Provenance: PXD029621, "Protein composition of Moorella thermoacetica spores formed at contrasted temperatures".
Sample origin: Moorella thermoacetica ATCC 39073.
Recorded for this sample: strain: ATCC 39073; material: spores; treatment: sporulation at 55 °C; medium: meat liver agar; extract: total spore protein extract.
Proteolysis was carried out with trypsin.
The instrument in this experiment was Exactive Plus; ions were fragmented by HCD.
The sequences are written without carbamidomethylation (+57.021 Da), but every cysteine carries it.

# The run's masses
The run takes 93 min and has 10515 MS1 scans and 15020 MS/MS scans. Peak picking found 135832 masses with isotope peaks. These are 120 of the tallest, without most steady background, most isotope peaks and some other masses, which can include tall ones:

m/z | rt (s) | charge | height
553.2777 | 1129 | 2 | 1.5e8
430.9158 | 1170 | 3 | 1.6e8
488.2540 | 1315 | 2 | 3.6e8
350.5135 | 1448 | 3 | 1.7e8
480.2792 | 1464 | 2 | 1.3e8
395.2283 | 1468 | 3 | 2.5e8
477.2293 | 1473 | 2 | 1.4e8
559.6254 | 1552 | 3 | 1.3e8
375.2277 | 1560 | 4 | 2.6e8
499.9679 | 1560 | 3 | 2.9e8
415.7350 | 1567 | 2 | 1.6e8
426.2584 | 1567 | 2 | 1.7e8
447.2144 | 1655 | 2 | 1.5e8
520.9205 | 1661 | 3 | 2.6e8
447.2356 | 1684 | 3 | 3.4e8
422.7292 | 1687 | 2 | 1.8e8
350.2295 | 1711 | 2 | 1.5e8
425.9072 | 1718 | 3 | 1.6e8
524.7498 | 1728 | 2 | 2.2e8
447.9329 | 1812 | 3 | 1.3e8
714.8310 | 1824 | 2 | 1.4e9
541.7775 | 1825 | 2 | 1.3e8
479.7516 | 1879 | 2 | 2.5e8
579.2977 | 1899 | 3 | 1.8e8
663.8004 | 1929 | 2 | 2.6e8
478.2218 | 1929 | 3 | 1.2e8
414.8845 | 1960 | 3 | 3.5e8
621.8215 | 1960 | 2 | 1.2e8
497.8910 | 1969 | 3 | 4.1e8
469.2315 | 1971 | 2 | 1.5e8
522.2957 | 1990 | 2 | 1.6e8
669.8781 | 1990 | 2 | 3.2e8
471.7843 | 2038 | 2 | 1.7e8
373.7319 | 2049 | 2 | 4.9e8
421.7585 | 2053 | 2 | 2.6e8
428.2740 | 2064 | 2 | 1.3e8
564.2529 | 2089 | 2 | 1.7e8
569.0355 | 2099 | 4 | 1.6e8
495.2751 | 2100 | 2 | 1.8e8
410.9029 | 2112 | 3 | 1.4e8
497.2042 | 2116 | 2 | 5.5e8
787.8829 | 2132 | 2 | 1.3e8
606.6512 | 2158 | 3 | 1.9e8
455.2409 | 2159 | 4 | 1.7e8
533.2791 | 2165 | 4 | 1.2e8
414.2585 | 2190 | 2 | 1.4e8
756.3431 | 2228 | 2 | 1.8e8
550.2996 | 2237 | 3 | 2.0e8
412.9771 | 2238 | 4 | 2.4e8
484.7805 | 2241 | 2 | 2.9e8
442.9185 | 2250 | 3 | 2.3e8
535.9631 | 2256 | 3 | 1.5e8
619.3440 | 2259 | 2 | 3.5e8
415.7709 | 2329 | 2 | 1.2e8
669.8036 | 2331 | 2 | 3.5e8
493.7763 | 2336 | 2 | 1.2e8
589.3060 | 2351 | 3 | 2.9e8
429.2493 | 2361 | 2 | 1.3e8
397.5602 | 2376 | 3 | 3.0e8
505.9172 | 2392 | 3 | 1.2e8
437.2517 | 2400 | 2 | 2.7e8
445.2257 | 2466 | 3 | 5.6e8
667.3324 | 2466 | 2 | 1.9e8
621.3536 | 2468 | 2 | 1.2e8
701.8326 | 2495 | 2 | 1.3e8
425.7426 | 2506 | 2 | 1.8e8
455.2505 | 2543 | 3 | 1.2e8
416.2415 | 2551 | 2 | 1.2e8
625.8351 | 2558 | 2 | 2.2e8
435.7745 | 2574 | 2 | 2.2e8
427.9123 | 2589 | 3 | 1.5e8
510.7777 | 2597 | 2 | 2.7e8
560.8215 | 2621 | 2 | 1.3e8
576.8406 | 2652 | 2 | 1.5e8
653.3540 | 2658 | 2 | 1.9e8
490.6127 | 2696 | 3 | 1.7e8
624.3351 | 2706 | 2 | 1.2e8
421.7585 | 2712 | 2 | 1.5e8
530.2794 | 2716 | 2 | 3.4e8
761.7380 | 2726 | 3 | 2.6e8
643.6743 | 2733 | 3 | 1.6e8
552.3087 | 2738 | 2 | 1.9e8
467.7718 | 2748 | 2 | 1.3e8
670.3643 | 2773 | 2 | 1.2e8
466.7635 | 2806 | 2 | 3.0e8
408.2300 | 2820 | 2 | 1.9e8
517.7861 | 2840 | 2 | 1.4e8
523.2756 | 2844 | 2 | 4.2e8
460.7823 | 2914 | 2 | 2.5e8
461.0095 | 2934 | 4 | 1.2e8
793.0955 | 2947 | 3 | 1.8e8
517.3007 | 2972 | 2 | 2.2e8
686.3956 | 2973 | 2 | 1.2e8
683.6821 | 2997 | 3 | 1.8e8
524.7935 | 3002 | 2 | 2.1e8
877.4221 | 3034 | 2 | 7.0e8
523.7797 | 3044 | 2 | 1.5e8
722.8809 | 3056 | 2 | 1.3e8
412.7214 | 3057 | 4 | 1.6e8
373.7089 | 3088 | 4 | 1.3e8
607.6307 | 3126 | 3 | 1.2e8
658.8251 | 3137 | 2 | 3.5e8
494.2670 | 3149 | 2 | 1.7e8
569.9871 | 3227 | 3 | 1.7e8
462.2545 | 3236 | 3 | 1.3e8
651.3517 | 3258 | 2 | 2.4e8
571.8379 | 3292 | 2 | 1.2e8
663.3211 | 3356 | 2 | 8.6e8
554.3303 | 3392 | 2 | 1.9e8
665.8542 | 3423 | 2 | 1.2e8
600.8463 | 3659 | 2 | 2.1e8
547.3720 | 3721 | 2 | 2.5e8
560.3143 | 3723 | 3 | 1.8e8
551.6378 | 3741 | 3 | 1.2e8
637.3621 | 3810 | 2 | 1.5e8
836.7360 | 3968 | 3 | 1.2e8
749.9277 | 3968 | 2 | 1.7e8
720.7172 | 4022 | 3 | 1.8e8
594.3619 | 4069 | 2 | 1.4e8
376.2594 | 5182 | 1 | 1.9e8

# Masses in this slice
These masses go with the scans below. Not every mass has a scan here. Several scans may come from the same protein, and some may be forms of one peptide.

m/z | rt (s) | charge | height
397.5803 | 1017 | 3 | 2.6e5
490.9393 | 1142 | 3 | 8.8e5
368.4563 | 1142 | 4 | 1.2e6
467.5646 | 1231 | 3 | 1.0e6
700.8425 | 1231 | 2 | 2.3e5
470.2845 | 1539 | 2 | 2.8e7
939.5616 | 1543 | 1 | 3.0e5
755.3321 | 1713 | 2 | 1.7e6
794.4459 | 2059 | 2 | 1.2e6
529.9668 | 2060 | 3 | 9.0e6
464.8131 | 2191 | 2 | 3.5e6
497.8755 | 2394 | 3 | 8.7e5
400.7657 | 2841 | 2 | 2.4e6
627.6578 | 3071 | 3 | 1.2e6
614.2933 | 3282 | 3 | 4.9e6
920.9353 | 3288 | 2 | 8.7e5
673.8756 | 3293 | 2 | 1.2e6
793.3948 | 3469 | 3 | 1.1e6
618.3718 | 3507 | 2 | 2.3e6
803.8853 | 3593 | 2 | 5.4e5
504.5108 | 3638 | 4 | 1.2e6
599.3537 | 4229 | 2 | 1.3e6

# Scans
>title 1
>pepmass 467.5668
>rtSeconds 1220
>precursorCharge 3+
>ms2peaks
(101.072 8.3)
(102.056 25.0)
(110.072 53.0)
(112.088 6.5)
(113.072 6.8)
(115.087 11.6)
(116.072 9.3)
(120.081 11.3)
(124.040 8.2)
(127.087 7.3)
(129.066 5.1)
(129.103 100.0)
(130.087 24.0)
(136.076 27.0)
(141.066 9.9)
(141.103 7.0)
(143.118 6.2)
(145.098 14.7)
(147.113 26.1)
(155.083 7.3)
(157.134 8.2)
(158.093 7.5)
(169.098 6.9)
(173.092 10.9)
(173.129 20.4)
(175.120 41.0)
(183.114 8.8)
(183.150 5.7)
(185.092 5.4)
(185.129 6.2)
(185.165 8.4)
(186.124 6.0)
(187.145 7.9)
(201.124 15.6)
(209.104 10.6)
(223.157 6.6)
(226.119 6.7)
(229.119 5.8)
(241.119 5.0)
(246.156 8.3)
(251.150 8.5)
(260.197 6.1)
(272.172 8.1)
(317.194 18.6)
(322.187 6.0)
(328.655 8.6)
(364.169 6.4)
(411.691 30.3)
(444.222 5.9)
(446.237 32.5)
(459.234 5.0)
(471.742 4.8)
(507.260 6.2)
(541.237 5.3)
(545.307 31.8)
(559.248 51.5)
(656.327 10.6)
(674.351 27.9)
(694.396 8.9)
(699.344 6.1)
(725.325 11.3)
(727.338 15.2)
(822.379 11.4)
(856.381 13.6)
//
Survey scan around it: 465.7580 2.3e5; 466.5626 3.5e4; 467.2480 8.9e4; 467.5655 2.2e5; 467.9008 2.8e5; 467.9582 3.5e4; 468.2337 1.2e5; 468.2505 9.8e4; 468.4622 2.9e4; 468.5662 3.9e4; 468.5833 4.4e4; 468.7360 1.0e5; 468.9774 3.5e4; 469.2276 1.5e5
Peak labels: y1 +R 175.120, y2 +A 246.156, y3 +A 317.194, y4 +E 446.237, y5 +V 545.307, y6 +E 674.351, b3²⁺ +GRT 158.093, b4 +E 444.222, b5 +D 559.248, b6²⁺ +P 328.655, b7 +A 727.338, b7²⁺ 364.169, b8 +E 856.381, b5-H2O 541.237, a7 699.344, E immonium 102.056, R-NH3 immonium 112.088
Top candidate: GRTEDPAEVEAAR (confidence 90%)
Protein: Transport-associated protein (Moth_0194, Q2RM10)

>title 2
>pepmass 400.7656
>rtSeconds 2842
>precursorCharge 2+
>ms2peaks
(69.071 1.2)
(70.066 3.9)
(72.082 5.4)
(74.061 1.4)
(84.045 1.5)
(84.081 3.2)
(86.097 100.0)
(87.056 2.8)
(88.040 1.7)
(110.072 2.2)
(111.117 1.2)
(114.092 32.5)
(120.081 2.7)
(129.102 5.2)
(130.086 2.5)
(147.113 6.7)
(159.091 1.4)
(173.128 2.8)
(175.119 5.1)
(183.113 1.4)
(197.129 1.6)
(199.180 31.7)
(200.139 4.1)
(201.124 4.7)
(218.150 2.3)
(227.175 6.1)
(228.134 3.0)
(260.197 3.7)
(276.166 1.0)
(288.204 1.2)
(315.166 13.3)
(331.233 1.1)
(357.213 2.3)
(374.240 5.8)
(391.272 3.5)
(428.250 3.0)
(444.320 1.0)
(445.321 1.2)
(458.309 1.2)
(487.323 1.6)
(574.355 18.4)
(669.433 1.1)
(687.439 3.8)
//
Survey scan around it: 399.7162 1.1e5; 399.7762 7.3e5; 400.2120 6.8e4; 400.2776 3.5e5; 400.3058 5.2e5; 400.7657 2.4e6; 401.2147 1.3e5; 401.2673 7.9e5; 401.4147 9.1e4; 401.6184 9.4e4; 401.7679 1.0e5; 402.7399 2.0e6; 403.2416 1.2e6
Peak labels: y1 +K 147.113, y2 +I 260.197, y3 +N 374.240, y4 +I 487.323, y5 +S 574.355, y6 +L 687.439, b2 +LL 227.175, y1-H2O 129.102, y1-NH3 130.086, y3-NH3 357.213, y6-H2O 669.433, a2 199.180, internal LS-CO 173.128, internal LS-H2O 183.113, internal IN-CO 200.139, internal LS 201.124, internal IN 228.134, internal SIN 315.166, internal LSIN 428.250, K-NH3 immonium 84.081, L/I immonium 86.097, N immonium 87.056
Top candidate: LLSINIK (confidence 99%)
Protein: Glycerate kinase (Moth_0404, Q2RLF1)

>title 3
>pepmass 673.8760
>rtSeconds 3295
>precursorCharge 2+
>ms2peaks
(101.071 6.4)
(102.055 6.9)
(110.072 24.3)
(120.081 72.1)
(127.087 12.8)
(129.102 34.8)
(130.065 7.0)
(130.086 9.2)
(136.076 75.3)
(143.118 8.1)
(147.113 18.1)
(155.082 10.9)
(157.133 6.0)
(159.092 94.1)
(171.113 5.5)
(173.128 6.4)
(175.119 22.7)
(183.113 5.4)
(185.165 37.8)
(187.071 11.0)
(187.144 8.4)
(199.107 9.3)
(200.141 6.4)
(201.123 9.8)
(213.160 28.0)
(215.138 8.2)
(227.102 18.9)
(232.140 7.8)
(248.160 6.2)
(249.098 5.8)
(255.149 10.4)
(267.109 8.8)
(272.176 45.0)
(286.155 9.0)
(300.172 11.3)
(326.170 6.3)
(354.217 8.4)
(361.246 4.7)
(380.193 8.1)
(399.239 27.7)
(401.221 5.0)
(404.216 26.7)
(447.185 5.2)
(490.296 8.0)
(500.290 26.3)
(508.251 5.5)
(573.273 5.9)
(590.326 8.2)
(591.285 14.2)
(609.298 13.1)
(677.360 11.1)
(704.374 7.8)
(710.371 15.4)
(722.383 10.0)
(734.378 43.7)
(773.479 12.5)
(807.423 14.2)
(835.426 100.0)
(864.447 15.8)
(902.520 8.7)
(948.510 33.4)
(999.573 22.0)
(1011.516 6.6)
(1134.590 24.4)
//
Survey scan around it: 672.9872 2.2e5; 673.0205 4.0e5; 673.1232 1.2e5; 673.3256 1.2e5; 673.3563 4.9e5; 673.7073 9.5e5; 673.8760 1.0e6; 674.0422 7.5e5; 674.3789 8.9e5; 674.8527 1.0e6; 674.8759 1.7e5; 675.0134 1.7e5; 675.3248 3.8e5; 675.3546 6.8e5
Peak labels: y1 +R 175.119, y2 +G 232.140, y6 590.326, y7 +S 677.360, y8 +G 734.378, y9 +T 835.426, y10 +I 948.510, y11 +W 1134.590, b2 +IV 213.160, b3 +W 399.239, a2 185.165, internal WIT 401.221, internal VWIT 500.290, W immonium 159.092
Top candidate: IVWITGSSTGIGR (confidence 99%)
Protein: Short-chain dehydrogenase/reductase SDR (Moth_0426, Q2RLD2)

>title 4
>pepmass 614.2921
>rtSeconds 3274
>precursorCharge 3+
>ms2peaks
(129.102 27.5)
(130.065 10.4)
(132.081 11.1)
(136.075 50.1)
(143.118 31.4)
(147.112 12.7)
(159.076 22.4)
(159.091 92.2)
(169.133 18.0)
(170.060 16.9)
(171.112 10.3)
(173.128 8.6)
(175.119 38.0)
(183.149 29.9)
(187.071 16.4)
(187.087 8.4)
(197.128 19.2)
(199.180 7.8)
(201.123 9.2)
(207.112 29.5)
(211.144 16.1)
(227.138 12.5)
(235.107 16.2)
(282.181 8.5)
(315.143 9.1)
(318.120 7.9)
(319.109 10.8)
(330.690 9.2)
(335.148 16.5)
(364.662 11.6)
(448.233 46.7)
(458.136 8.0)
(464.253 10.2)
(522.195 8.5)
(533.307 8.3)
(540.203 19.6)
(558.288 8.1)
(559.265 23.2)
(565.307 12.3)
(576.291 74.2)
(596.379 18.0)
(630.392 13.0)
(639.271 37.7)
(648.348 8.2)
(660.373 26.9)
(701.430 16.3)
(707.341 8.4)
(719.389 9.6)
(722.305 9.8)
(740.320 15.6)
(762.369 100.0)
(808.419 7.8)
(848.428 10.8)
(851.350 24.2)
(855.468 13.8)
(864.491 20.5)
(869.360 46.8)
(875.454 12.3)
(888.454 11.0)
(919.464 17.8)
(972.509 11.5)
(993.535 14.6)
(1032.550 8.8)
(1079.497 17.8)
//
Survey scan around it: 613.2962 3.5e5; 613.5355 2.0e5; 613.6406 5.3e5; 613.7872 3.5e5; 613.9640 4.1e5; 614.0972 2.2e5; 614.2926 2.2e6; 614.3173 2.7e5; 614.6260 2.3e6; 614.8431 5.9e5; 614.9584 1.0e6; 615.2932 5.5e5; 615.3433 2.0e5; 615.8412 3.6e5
Peak labels: y1 +R 175.119, y2 +C 335.148, y3 +L 448.233, y4 +Q 576.291, y5 +W 762.369, y6 +L 875.454, y7 +P 972.509, b2 +DA 187.071, b5 +ESH 540.203, b6 +V 639.271, b7 +T 740.320, b8 +E 869.360, b10 +PL 1079.497, y2-NH3 318.120, y4-NH3 559.265, b5-H2O 522.195, b7-H2O 722.305, b8-H2O 851.350, a2 159.076, internal VT-CO 173.128, internal PL-CO 183.149, internal VT 201.123, internal PL 211.144, internal WQ 315.143, W immonium 159.091
Top candidate: DAESHVTEPLWQLCR (confidence 99%)
Protein: LSU ribosomal protein L7AE (Moth_2466, Q2RFP1)
Probably co-isolated: AYEYASLLAAR, charge 2, m/z 614.32; its peaks: b2 235.107, y6 630.392, y7 701.430, y8 864.491, y9 993.535

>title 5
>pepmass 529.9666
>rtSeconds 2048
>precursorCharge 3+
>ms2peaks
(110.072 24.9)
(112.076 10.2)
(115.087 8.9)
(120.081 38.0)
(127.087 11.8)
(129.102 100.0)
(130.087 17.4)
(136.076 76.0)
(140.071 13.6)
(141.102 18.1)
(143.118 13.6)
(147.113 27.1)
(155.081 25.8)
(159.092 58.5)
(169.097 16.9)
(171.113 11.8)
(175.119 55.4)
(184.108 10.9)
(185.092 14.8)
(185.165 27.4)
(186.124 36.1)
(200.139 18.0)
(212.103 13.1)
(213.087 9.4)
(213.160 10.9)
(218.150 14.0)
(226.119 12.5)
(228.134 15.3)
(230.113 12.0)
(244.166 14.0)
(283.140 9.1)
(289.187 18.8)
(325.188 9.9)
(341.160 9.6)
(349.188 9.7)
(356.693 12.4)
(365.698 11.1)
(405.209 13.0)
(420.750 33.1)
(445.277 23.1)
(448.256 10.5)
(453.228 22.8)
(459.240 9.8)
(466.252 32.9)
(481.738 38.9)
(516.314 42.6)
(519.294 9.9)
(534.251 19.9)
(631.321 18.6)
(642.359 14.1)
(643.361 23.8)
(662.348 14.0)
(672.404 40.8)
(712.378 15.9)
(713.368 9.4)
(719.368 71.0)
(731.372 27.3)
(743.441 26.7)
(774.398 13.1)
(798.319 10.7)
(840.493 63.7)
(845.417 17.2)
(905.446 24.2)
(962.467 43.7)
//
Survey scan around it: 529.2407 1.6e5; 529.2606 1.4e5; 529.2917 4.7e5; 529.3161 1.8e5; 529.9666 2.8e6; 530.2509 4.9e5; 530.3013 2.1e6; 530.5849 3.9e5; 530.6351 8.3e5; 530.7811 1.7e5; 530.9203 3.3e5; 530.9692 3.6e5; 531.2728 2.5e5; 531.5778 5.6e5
Peak labels: y1 +K 147.113, y2 +A 218.150, y3 +A 289.187, y5 +GV 445.277, y6 +A 516.314, y8 +GV 672.404, y9 +A 743.441, y10 +P 840.493, y10²⁺ 420.750, b2 +QT 230.113, y1-H2O 129.102, y1-NH3 130.087, y2-H2O 200.139, b2-H2O 212.103, b2-NH3 213.087, b3-H2O 283.140, b6-H2O 631.321, b7-NH3 731.372, b7-H2O²⁺ 365.698, internal PAG 226.119, internal AGV 228.134, internal VPAG 325.188, internal YGK 349.188, internal YGKV 448.256, Y immonium 136.076
Top candidate: QTAYGKVPAGVAGVAAK (confidence 99%)
Protein: Glycerate kinase (Moth_0404, Q2RLF1)

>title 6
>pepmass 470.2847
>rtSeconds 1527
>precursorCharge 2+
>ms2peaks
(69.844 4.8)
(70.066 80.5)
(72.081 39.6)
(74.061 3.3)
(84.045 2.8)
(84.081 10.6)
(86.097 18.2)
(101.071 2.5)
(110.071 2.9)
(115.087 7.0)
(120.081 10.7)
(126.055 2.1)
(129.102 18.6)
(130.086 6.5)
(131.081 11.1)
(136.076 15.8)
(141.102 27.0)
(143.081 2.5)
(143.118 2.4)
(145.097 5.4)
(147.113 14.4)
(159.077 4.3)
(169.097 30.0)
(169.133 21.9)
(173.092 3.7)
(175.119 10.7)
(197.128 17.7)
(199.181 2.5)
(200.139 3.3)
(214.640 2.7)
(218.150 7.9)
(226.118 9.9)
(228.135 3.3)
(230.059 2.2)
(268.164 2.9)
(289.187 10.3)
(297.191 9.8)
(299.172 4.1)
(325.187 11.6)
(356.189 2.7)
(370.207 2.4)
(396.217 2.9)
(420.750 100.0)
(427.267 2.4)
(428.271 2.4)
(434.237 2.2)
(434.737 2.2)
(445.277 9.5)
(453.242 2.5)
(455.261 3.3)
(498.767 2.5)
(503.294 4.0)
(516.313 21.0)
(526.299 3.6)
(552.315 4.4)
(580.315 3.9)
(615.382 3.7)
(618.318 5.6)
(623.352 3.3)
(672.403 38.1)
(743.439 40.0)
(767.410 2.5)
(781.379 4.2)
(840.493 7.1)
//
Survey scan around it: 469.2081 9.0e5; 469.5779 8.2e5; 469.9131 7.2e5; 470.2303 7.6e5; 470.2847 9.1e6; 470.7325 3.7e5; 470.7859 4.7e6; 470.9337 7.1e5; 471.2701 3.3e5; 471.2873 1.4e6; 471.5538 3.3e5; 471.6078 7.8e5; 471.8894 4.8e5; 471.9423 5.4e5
Relative to scan 5, this peptide measures about 648.32 Da lighter. Recurring here: that scan's y2, y3, y5, y6, y8, y9, y10 and y10²⁺.
Peak labels: y1 +K 147.113, y2 +A 218.150, y3 +A 289.187, y5 +GV 445.277, y6 +A 516.313, y7 +V 615.382, y8 +G 672.403, y9 +A 743.439, y10 +P 840.493, y10²⁺ 420.750, b2 +VP 197.128, b3 +A 268.164, b4 +G 325.187, b7 +VAG 552.315, y1-H2O 129.102, y1-NH3 130.086, y2-H2O 200.139, a2 169.133, a4 297.191, internal AA-CO 115.087, internal PA-CO 141.102, internal AA 143.081, internal PA 169.097, internal PAG 226.118, internal AGV 228.135, internal AGVA 299.172, internal PAGVAG 453.242, P immonium 70.066, V immonium 72.081, K-NH3 immonium 84.081
Top candidate: VPAGVAGVAAK (confidence 99%)
Protein: Glycerate kinase (Moth_0404, Q2RLF1)

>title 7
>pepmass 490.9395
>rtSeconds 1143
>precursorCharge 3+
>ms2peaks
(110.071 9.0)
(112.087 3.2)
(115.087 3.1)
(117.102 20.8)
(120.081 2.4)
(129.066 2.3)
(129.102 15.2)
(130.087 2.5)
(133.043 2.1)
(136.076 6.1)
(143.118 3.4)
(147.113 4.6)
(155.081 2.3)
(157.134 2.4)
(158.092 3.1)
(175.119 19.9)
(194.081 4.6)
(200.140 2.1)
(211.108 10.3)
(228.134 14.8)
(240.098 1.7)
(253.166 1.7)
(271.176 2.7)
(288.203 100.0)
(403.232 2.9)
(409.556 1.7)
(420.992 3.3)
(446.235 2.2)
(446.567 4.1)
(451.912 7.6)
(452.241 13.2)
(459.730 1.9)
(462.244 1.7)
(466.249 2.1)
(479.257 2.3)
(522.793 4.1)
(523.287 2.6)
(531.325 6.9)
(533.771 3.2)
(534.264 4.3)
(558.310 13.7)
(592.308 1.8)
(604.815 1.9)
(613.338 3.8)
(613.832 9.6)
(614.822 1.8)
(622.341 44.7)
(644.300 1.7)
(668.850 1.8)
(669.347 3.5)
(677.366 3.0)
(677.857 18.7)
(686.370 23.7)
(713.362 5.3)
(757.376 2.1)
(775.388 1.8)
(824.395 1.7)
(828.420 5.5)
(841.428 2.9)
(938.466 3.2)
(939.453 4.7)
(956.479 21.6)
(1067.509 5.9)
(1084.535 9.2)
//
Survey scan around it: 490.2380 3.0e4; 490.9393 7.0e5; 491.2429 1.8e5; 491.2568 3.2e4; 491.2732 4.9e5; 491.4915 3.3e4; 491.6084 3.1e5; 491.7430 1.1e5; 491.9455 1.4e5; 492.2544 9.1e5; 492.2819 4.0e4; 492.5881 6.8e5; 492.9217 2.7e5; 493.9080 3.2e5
Peak labels: y1 +R 175.119, y2 +L 288.203, y3 +D 403.232, y4 +K 531.325, y6 +ED 775.388, y7²⁺ +R 466.249, y8²⁺ +L 522.793, y9²⁺ +A 558.310, y10²⁺ +Q 622.341, y11²⁺ +Q 686.370, b2 +VQ 228.134, b10²⁺ 592.308, y1-NH3 158.092, y2-NH3 271.176, y6-H2O 757.376, y10-H2O²⁺ 613.338, y10-NH3²⁺ 613.832, y11-H2O²⁺ 677.366, y11-NH3²⁺ 677.857, b2-NH3 211.108, b5-NH3 523.287, a2 200.140, R-NH3 immonium 112.087
Top candidate: VQQALREDKDLR (confidence 99%)
Protein: Transport-associated protein (Moth_0194, Q2RM10)

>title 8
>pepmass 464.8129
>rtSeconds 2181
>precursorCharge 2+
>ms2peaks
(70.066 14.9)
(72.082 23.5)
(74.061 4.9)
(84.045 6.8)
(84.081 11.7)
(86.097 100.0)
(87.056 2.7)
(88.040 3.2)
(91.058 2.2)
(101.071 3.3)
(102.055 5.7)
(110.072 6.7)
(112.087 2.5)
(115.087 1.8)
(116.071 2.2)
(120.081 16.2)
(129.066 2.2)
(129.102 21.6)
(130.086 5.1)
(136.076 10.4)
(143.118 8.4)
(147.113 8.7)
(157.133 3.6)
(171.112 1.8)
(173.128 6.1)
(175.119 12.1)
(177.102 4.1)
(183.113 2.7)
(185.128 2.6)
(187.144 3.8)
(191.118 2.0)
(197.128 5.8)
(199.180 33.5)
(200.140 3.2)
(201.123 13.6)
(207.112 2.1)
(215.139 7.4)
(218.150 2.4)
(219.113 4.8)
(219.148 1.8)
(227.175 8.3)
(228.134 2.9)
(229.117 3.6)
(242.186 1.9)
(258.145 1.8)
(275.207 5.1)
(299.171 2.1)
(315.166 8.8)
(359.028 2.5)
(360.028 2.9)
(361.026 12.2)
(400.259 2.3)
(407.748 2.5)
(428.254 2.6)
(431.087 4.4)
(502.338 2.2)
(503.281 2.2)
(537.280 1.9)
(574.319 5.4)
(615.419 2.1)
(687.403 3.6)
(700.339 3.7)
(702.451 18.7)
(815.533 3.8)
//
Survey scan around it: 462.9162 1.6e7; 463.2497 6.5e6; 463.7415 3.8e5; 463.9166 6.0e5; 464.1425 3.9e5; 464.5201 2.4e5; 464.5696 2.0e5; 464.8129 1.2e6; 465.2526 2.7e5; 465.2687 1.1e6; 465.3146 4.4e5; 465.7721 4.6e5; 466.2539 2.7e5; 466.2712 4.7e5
Against scan 2, the neutral mass is about 128.09 Da heavier. The peaks in common include that scan's b2 and y1. Shifted by that mass: that scan's y3 to 502.338 (y4 here), y4 to 615.419 (y5 here), y5 to 702.451 (y6 here), y6 to 815.533 (y7 here).
Peak labels: y1 +K 147.113, y2 +K 275.207, y4 +NI 502.338, y5 +I 615.419, y6 +S 702.451, y7 +L 815.533, b2 +LL 227.175, y1-H2O 129.102, y1-NH3 130.086, a2 199.180, internal SIN 315.166, K-NH3 immonium 84.081, L/I immonium 86.097, N immonium 87.056
Top candidate: LLSINIKK (confidence 99%)
Protein: Glycerate kinase (Moth_0404, Q2RLF1)

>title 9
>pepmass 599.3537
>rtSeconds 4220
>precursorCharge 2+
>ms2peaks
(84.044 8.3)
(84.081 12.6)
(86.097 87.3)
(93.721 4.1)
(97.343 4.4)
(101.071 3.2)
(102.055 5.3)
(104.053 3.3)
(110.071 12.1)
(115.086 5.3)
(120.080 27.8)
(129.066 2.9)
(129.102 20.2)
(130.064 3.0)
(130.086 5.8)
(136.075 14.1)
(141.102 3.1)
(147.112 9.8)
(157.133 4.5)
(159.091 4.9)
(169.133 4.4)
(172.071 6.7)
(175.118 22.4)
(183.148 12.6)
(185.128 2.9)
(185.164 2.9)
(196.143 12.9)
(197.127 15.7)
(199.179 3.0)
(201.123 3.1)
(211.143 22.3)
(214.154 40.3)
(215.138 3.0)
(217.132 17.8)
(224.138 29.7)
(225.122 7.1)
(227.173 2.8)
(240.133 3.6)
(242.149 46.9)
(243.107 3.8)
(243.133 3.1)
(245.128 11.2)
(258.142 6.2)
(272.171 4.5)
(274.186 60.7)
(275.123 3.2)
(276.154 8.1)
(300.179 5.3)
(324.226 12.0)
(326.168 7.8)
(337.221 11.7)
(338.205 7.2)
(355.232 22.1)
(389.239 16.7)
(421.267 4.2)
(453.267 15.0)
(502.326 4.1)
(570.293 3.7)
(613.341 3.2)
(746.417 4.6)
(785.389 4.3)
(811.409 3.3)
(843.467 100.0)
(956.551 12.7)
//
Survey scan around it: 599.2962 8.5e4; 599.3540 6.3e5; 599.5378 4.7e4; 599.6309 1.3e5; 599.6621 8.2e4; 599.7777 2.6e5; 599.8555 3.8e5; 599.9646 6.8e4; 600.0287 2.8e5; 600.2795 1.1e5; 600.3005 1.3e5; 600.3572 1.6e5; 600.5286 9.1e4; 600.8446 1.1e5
Peak labels: y1 +R 175.118, y2 +V 274.186, y5²⁺ +PID 300.179, y6 +F 746.417, y7 +P 843.467, y8 +I 956.551, b2 +QL 242.149, b3 +I 355.232, b2-H2O 224.138, b2-NH3 225.122, b3-H2O 337.221, b3-NH3 338.205, a1 101.071, a2 214.154, internal IP-CO 183.148, internal LI-CO 199.179, internal IP 211.143, internal PF-CO 217.132, internal LI 227.173, internal PF 245.128, internal LIP 324.226, internal PID 326.168, internal PFPID 570.293, Q-NH3 immonium 84.044, L/I immonium 86.097, F immonium 120.080
Top candidate: QLIPFPIDVR (confidence 99%)
Protein: DNA polymerase, beta-like region (Moth_0185, Q2RM19)

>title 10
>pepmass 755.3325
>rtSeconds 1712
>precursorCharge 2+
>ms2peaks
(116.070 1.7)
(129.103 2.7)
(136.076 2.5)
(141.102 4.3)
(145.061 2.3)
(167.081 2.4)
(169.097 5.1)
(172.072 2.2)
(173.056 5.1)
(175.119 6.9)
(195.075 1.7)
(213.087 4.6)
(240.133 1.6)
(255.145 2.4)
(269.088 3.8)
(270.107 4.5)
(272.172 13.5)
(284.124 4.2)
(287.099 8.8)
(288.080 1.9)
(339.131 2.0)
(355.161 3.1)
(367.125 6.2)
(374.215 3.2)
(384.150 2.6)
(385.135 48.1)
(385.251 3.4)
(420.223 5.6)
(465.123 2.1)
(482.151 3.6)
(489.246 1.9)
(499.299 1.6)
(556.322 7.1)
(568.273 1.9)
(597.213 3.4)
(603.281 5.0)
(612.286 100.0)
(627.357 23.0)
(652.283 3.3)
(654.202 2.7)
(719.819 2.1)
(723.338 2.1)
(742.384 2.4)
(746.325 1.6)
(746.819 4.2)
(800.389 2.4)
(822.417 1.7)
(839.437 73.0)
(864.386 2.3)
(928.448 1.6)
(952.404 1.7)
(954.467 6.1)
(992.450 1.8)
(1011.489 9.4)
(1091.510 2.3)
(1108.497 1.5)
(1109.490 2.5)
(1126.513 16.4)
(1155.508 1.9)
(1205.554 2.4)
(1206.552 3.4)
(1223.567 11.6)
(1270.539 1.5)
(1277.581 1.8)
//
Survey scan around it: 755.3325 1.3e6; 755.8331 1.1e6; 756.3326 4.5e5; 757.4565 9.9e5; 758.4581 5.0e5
Peak labels: y1 +R 175.119, y3 +QA 374.215, y4 +D 489.246, y7 +EM(ox)V 864.386, y8 +Q 992.450, y9 +Y 1155.508, y10 +D 1270.539, y12²⁺ +PA 719.819, b2 +AP 169.097, b3 +A 240.133, b4 +D 355.161, y7-CH4SO 800.389, y8-CH4SO 928.448, y9-CH4SO 1091.510, y11-CH4SO 1277.581, a2 141.102, prec-CH4SO²⁺ 723.338, prec-H2O²⁺ 746.325, prec-NH3²⁺ 746.819, Y immonium 136.076
Top candidate: APADYQEM(ox)VDQAR (confidence 90%)
Protein: Protein TusB (Moth_0435, Q2RLC3)

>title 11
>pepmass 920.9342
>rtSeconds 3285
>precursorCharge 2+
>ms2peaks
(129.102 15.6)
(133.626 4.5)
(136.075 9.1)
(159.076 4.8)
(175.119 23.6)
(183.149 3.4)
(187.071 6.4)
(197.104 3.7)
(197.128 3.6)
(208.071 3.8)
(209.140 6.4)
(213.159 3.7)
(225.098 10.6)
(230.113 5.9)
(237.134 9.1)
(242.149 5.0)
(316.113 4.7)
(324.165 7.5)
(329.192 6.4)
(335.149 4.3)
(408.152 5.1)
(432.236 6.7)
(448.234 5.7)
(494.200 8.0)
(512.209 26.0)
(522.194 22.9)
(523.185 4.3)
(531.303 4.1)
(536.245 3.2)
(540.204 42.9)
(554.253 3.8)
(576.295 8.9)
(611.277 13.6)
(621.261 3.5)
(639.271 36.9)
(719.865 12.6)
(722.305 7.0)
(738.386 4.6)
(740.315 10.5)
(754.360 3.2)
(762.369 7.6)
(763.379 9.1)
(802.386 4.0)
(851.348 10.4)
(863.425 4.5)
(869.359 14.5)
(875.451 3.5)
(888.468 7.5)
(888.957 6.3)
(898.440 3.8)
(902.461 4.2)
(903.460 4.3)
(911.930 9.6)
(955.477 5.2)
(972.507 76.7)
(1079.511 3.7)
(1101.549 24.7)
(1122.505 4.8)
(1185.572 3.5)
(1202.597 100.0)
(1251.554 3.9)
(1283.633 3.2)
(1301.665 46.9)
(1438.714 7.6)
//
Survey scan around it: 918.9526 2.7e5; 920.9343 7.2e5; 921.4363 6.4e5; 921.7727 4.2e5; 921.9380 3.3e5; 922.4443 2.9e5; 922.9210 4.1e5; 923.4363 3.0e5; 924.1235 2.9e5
The same neutral mass as scan 4, in a different charge state and at about the same time. Recurring here: scan 4's b8, y1, y2, y3, y4, y5, y6 and y7.
Peak labels: y1 +R 175.119, y2 +C 335.149, y3 +L 448.234, y4 +Q 576.295, y5 +W 762.369, y6 +L 875.451, y7 +P 972.507, y8 +E 1101.549, y9 +T 1202.597, y10 +V 1301.665, y11 +H 1438.714, y11²⁺ 719.865, y12²⁺ +S 763.379, y14²⁺ +AE 863.425, b2 +DA 187.071, b3 +E 316.113, b5 +SH 540.204, b6 +V 639.271, b7 +T 740.315, b8 +E 869.359, y7-NH3 955.477, y9-NH3 1185.572, b5-H2O 522.194, b6-H2O 621.261, b7-H2O 722.305, b8-H2O 851.348, a2 159.076, a5 512.209, a6 611.277, prec-H2O²⁺ 911.930, internal SH-CO 197.104, internal HV-CO 209.140, internal SH 225.098, internal HV 237.134, internal QL 242.149, internal SHV 324.165
Top candidate: DAESHVTEPLWQLCR (confidence 99%)
Protein: LSU ribosomal protein L7AE (Moth_2466, Q2RFP1)

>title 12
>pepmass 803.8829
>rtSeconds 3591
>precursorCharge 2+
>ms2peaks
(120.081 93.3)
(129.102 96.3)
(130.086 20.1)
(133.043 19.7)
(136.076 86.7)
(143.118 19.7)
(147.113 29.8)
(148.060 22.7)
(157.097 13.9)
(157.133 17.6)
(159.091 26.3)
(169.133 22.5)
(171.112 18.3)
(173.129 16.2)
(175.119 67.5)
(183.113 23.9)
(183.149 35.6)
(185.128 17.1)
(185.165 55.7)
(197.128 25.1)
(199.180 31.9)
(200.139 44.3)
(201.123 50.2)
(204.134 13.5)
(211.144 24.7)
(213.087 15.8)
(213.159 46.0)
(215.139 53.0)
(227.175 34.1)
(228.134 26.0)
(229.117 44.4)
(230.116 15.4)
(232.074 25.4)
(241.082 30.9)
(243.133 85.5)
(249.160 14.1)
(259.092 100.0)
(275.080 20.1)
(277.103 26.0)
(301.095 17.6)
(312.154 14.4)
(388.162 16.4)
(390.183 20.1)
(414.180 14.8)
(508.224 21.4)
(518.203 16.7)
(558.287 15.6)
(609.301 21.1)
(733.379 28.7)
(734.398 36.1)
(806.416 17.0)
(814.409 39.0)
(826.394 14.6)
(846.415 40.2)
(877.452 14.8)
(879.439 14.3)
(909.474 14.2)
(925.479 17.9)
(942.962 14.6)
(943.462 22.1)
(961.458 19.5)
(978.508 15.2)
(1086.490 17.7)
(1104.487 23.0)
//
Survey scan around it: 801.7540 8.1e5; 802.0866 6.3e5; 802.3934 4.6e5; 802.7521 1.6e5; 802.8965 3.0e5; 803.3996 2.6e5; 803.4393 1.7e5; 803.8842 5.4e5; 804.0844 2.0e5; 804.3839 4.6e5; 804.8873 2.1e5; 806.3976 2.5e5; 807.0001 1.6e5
Peak labels: y1 +E 148.060, y2 +E 277.103, y3 +L 390.183, b2 +AC 232.074, b12 1104.487, y2-H2O 259.092, b3-H2O 301.095, b4-H2O 414.180, b12-H2O 1086.490, C(cam) immonium 133.043
Top candidate: ACSIEVGSASAAILEE (confidence 85%); something else (confidence 15%)
Protein: LSU ribosomal protein L7AE (Moth_2466, Q2RFP1)

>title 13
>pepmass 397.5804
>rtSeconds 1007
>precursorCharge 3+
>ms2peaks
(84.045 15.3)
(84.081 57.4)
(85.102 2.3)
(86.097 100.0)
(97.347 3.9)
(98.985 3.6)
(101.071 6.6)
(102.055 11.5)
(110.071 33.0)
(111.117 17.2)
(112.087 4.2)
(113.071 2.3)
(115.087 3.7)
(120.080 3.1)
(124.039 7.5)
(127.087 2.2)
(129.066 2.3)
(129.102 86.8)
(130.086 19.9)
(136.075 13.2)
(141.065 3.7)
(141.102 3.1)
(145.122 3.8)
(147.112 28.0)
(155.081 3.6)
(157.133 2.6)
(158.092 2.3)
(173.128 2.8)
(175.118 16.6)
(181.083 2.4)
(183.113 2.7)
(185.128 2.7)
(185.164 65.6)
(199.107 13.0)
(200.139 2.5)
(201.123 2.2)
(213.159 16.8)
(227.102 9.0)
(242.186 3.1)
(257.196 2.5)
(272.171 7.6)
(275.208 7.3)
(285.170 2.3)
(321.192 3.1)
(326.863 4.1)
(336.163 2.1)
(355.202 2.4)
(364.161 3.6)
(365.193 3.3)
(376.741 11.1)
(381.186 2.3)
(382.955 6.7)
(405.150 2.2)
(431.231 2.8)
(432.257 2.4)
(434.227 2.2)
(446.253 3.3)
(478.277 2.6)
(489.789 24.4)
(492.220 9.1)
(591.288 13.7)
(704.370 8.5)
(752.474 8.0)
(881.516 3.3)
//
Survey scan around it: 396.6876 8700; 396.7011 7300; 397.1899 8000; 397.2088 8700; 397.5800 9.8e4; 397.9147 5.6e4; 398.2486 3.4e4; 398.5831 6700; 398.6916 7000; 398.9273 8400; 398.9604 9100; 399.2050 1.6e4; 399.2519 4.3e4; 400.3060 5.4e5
Peak labels: y1 +K 147.112, y2 +K 275.208, y6 752.474, y6²⁺ 376.741, y7 +E 881.516, y8²⁺ +P 489.789, y8³⁺ 326.863, b2 +VL 213.159, b6 704.370, y1-H2O 129.102, y1-NH3 130.086, y2-H2O 257.196, y7-H2O²⁺ 432.257, a2 185.164, internal PE-CO 199.107, internal PE 227.102, internal IK 242.186, internal PEH 364.161, internal HQV 365.193, internal HQVI 478.277, internal PEHQ 492.220, internal PEHQV 591.288, E-H2O immonium 84.045, K-NH3 immonium 84.081, L/I immonium 86.097, Q immonium 101.071, E immonium 102.055, H immonium 110.071
Top candidate: VLPEHQVIKK (confidence 99%)
Protein: Precorrin-6A reductase (Moth_1223, Q2RJ52)

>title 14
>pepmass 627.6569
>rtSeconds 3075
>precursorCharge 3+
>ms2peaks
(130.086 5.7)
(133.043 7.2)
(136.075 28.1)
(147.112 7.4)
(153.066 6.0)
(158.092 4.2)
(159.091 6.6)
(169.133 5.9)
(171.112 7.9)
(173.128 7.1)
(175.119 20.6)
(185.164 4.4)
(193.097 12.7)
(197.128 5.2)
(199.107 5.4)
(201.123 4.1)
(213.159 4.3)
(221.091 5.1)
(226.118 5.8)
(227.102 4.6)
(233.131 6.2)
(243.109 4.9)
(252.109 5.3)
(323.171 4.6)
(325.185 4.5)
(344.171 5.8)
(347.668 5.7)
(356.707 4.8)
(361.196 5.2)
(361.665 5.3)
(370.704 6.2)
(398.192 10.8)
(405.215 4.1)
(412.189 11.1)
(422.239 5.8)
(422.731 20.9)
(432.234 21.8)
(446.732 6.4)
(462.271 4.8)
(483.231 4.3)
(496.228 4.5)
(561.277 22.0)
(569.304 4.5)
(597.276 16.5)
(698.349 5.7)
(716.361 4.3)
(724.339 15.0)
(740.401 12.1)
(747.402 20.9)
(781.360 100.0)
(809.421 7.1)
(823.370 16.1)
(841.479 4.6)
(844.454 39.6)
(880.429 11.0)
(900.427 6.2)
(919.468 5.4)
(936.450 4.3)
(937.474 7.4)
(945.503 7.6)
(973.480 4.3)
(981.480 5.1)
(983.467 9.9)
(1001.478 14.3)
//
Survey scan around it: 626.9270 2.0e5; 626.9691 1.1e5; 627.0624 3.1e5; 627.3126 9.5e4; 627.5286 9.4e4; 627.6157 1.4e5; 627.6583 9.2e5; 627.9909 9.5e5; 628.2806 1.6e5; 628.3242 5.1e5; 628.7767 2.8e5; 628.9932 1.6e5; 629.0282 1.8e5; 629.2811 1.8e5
Peak labels: y1 +K 147.112, y6 747.402, y7 +P 844.454, y7²⁺ 422.731, y8 +T 945.503, b2 +TP 199.107, b4 +FH 483.231, b5 +N 597.276, b6²⁺ +P 347.668, b7 +E 823.370, b7²⁺ 412.189, b8 +I 936.450, y1-NH3 130.086, y3-H2O 405.215, a2 171.112, internal PPQ 323.171, internal PQV 325.185, internal PPQV 422.239, internal PFHN 496.228, internal PPQVF 569.304, internal PPQVFE 698.349
Top candidate: TPFHNPEITPPQVFEK (confidence 99%)
Protein: Short-chain dehydrogenase/reductase SDR (Moth_0426, Q2RLD2)

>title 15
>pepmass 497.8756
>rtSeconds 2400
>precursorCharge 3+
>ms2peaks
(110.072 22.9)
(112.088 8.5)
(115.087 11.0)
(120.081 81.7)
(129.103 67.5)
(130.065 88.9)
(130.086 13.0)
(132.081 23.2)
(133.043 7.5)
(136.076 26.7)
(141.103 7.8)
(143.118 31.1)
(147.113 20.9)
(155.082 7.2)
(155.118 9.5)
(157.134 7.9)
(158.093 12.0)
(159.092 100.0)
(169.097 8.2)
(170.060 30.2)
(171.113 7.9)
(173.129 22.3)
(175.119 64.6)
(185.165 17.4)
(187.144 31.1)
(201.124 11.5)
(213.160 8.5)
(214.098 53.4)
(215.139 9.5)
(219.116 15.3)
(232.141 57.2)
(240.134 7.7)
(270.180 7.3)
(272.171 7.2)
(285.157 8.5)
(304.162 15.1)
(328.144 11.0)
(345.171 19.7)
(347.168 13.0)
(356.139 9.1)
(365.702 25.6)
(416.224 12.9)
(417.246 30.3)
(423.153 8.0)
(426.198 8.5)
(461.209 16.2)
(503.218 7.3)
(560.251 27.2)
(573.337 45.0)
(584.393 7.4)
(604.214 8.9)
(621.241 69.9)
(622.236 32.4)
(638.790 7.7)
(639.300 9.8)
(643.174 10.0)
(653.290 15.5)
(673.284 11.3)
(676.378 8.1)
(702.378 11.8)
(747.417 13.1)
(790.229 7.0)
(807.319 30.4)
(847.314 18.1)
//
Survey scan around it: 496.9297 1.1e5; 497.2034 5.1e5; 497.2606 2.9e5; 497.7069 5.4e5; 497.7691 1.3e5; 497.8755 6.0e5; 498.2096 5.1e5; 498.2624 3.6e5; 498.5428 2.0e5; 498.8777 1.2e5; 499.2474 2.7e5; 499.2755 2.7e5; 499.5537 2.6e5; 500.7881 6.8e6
Peak labels: nothing assigned
Top candidate: none found

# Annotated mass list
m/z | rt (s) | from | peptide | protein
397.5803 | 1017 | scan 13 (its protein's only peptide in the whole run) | VLPEHQVIKK | Precorrin-6A reductase (Q2RJ52) (rests on one peptide)
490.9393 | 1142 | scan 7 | VQQALREDKDLR | Transport-associated protein (Q2RM10)
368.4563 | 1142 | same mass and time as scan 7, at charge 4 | VQQALREDKDLR | Transport-associated protein (Q2RM10)
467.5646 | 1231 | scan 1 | GRTEDPAEVEAAR | Transport-associated protein (Q2RM10)
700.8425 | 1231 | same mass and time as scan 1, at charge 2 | GRTEDPAEVEAAR | Transport-associated protein (Q2RM10)
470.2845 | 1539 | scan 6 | VPAGVAGVAAK | Glycerate kinase (Q2RLF1)
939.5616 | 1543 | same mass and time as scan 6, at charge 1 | VPAGVAGVAAK | Glycerate kinase (Q2RLF1)
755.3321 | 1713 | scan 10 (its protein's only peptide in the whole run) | APADYQEM(ox)VDQAR | Protein TusB (Q2RLC3) (rests on one peptide)
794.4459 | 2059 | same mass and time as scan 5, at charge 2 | QTAYGKVPAGVAGVAAK | Glycerate kinase (Q2RLF1)
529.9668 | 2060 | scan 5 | QTAYGKVPAGVAGVAAK | Glycerate kinase (Q2RLF1)
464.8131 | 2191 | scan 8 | LLSINIKK | Glycerate kinase (Q2RLF1)
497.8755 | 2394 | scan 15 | unlabelled | -
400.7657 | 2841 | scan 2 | LLSINIK | Glycerate kinase (Q2RLF1)
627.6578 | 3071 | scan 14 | TPFHNPEITPPQVFEK | Short-chain dehydrogenase/reductase SDR (Q2RLD2)
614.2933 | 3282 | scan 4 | DAESHVTEPLWQLCR | LSU ribosomal protein L7AE (Q2RFP1)
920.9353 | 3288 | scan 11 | DAESHVTEPLWQLCR | LSU ribosomal protein L7AE (Q2RFP1)
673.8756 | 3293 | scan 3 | IVWITGSSTGIGR | Short-chain dehydrogenase/reductase SDR (Q2RLD2)
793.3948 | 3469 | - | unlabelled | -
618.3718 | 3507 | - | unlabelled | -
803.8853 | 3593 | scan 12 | ACSIEVGSASAAILEE | LSU ribosomal protein L7AE (Q2RFP1)
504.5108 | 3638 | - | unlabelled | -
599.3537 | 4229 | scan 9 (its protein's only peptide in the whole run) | QLIPFPIDVR | DNA polymerase, beta-like region (Q2RM19) (rests on one peptide)

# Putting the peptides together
- Scans 1 and 7: 2 peptides of Transport-associated protein (Moth_0194, Q2RM10). These scans cover residues 19-30 and 122-134 of its 173 residues.
- Scans 2, 5, 6 and 8: 4 peptides of Glycerate kinase (Moth_0404, Q2RLF1). These scans cover residues 300-316 and 374-381 of its 381 residues.
- Scans 3 and 14: 2 peptides of Short-chain dehydrogenase/reductase SDR (Moth_0426, Q2RLD2). These scans cover residues 8-20 and 193-208 of its 253 residues.
- Scans 4, 11 and 12: 2 peptides of LSU ribosomal protein L7AE (Moth_2466, Q2RFP1). These scans cover residues 36-50 and 68-83 of its 83 residues.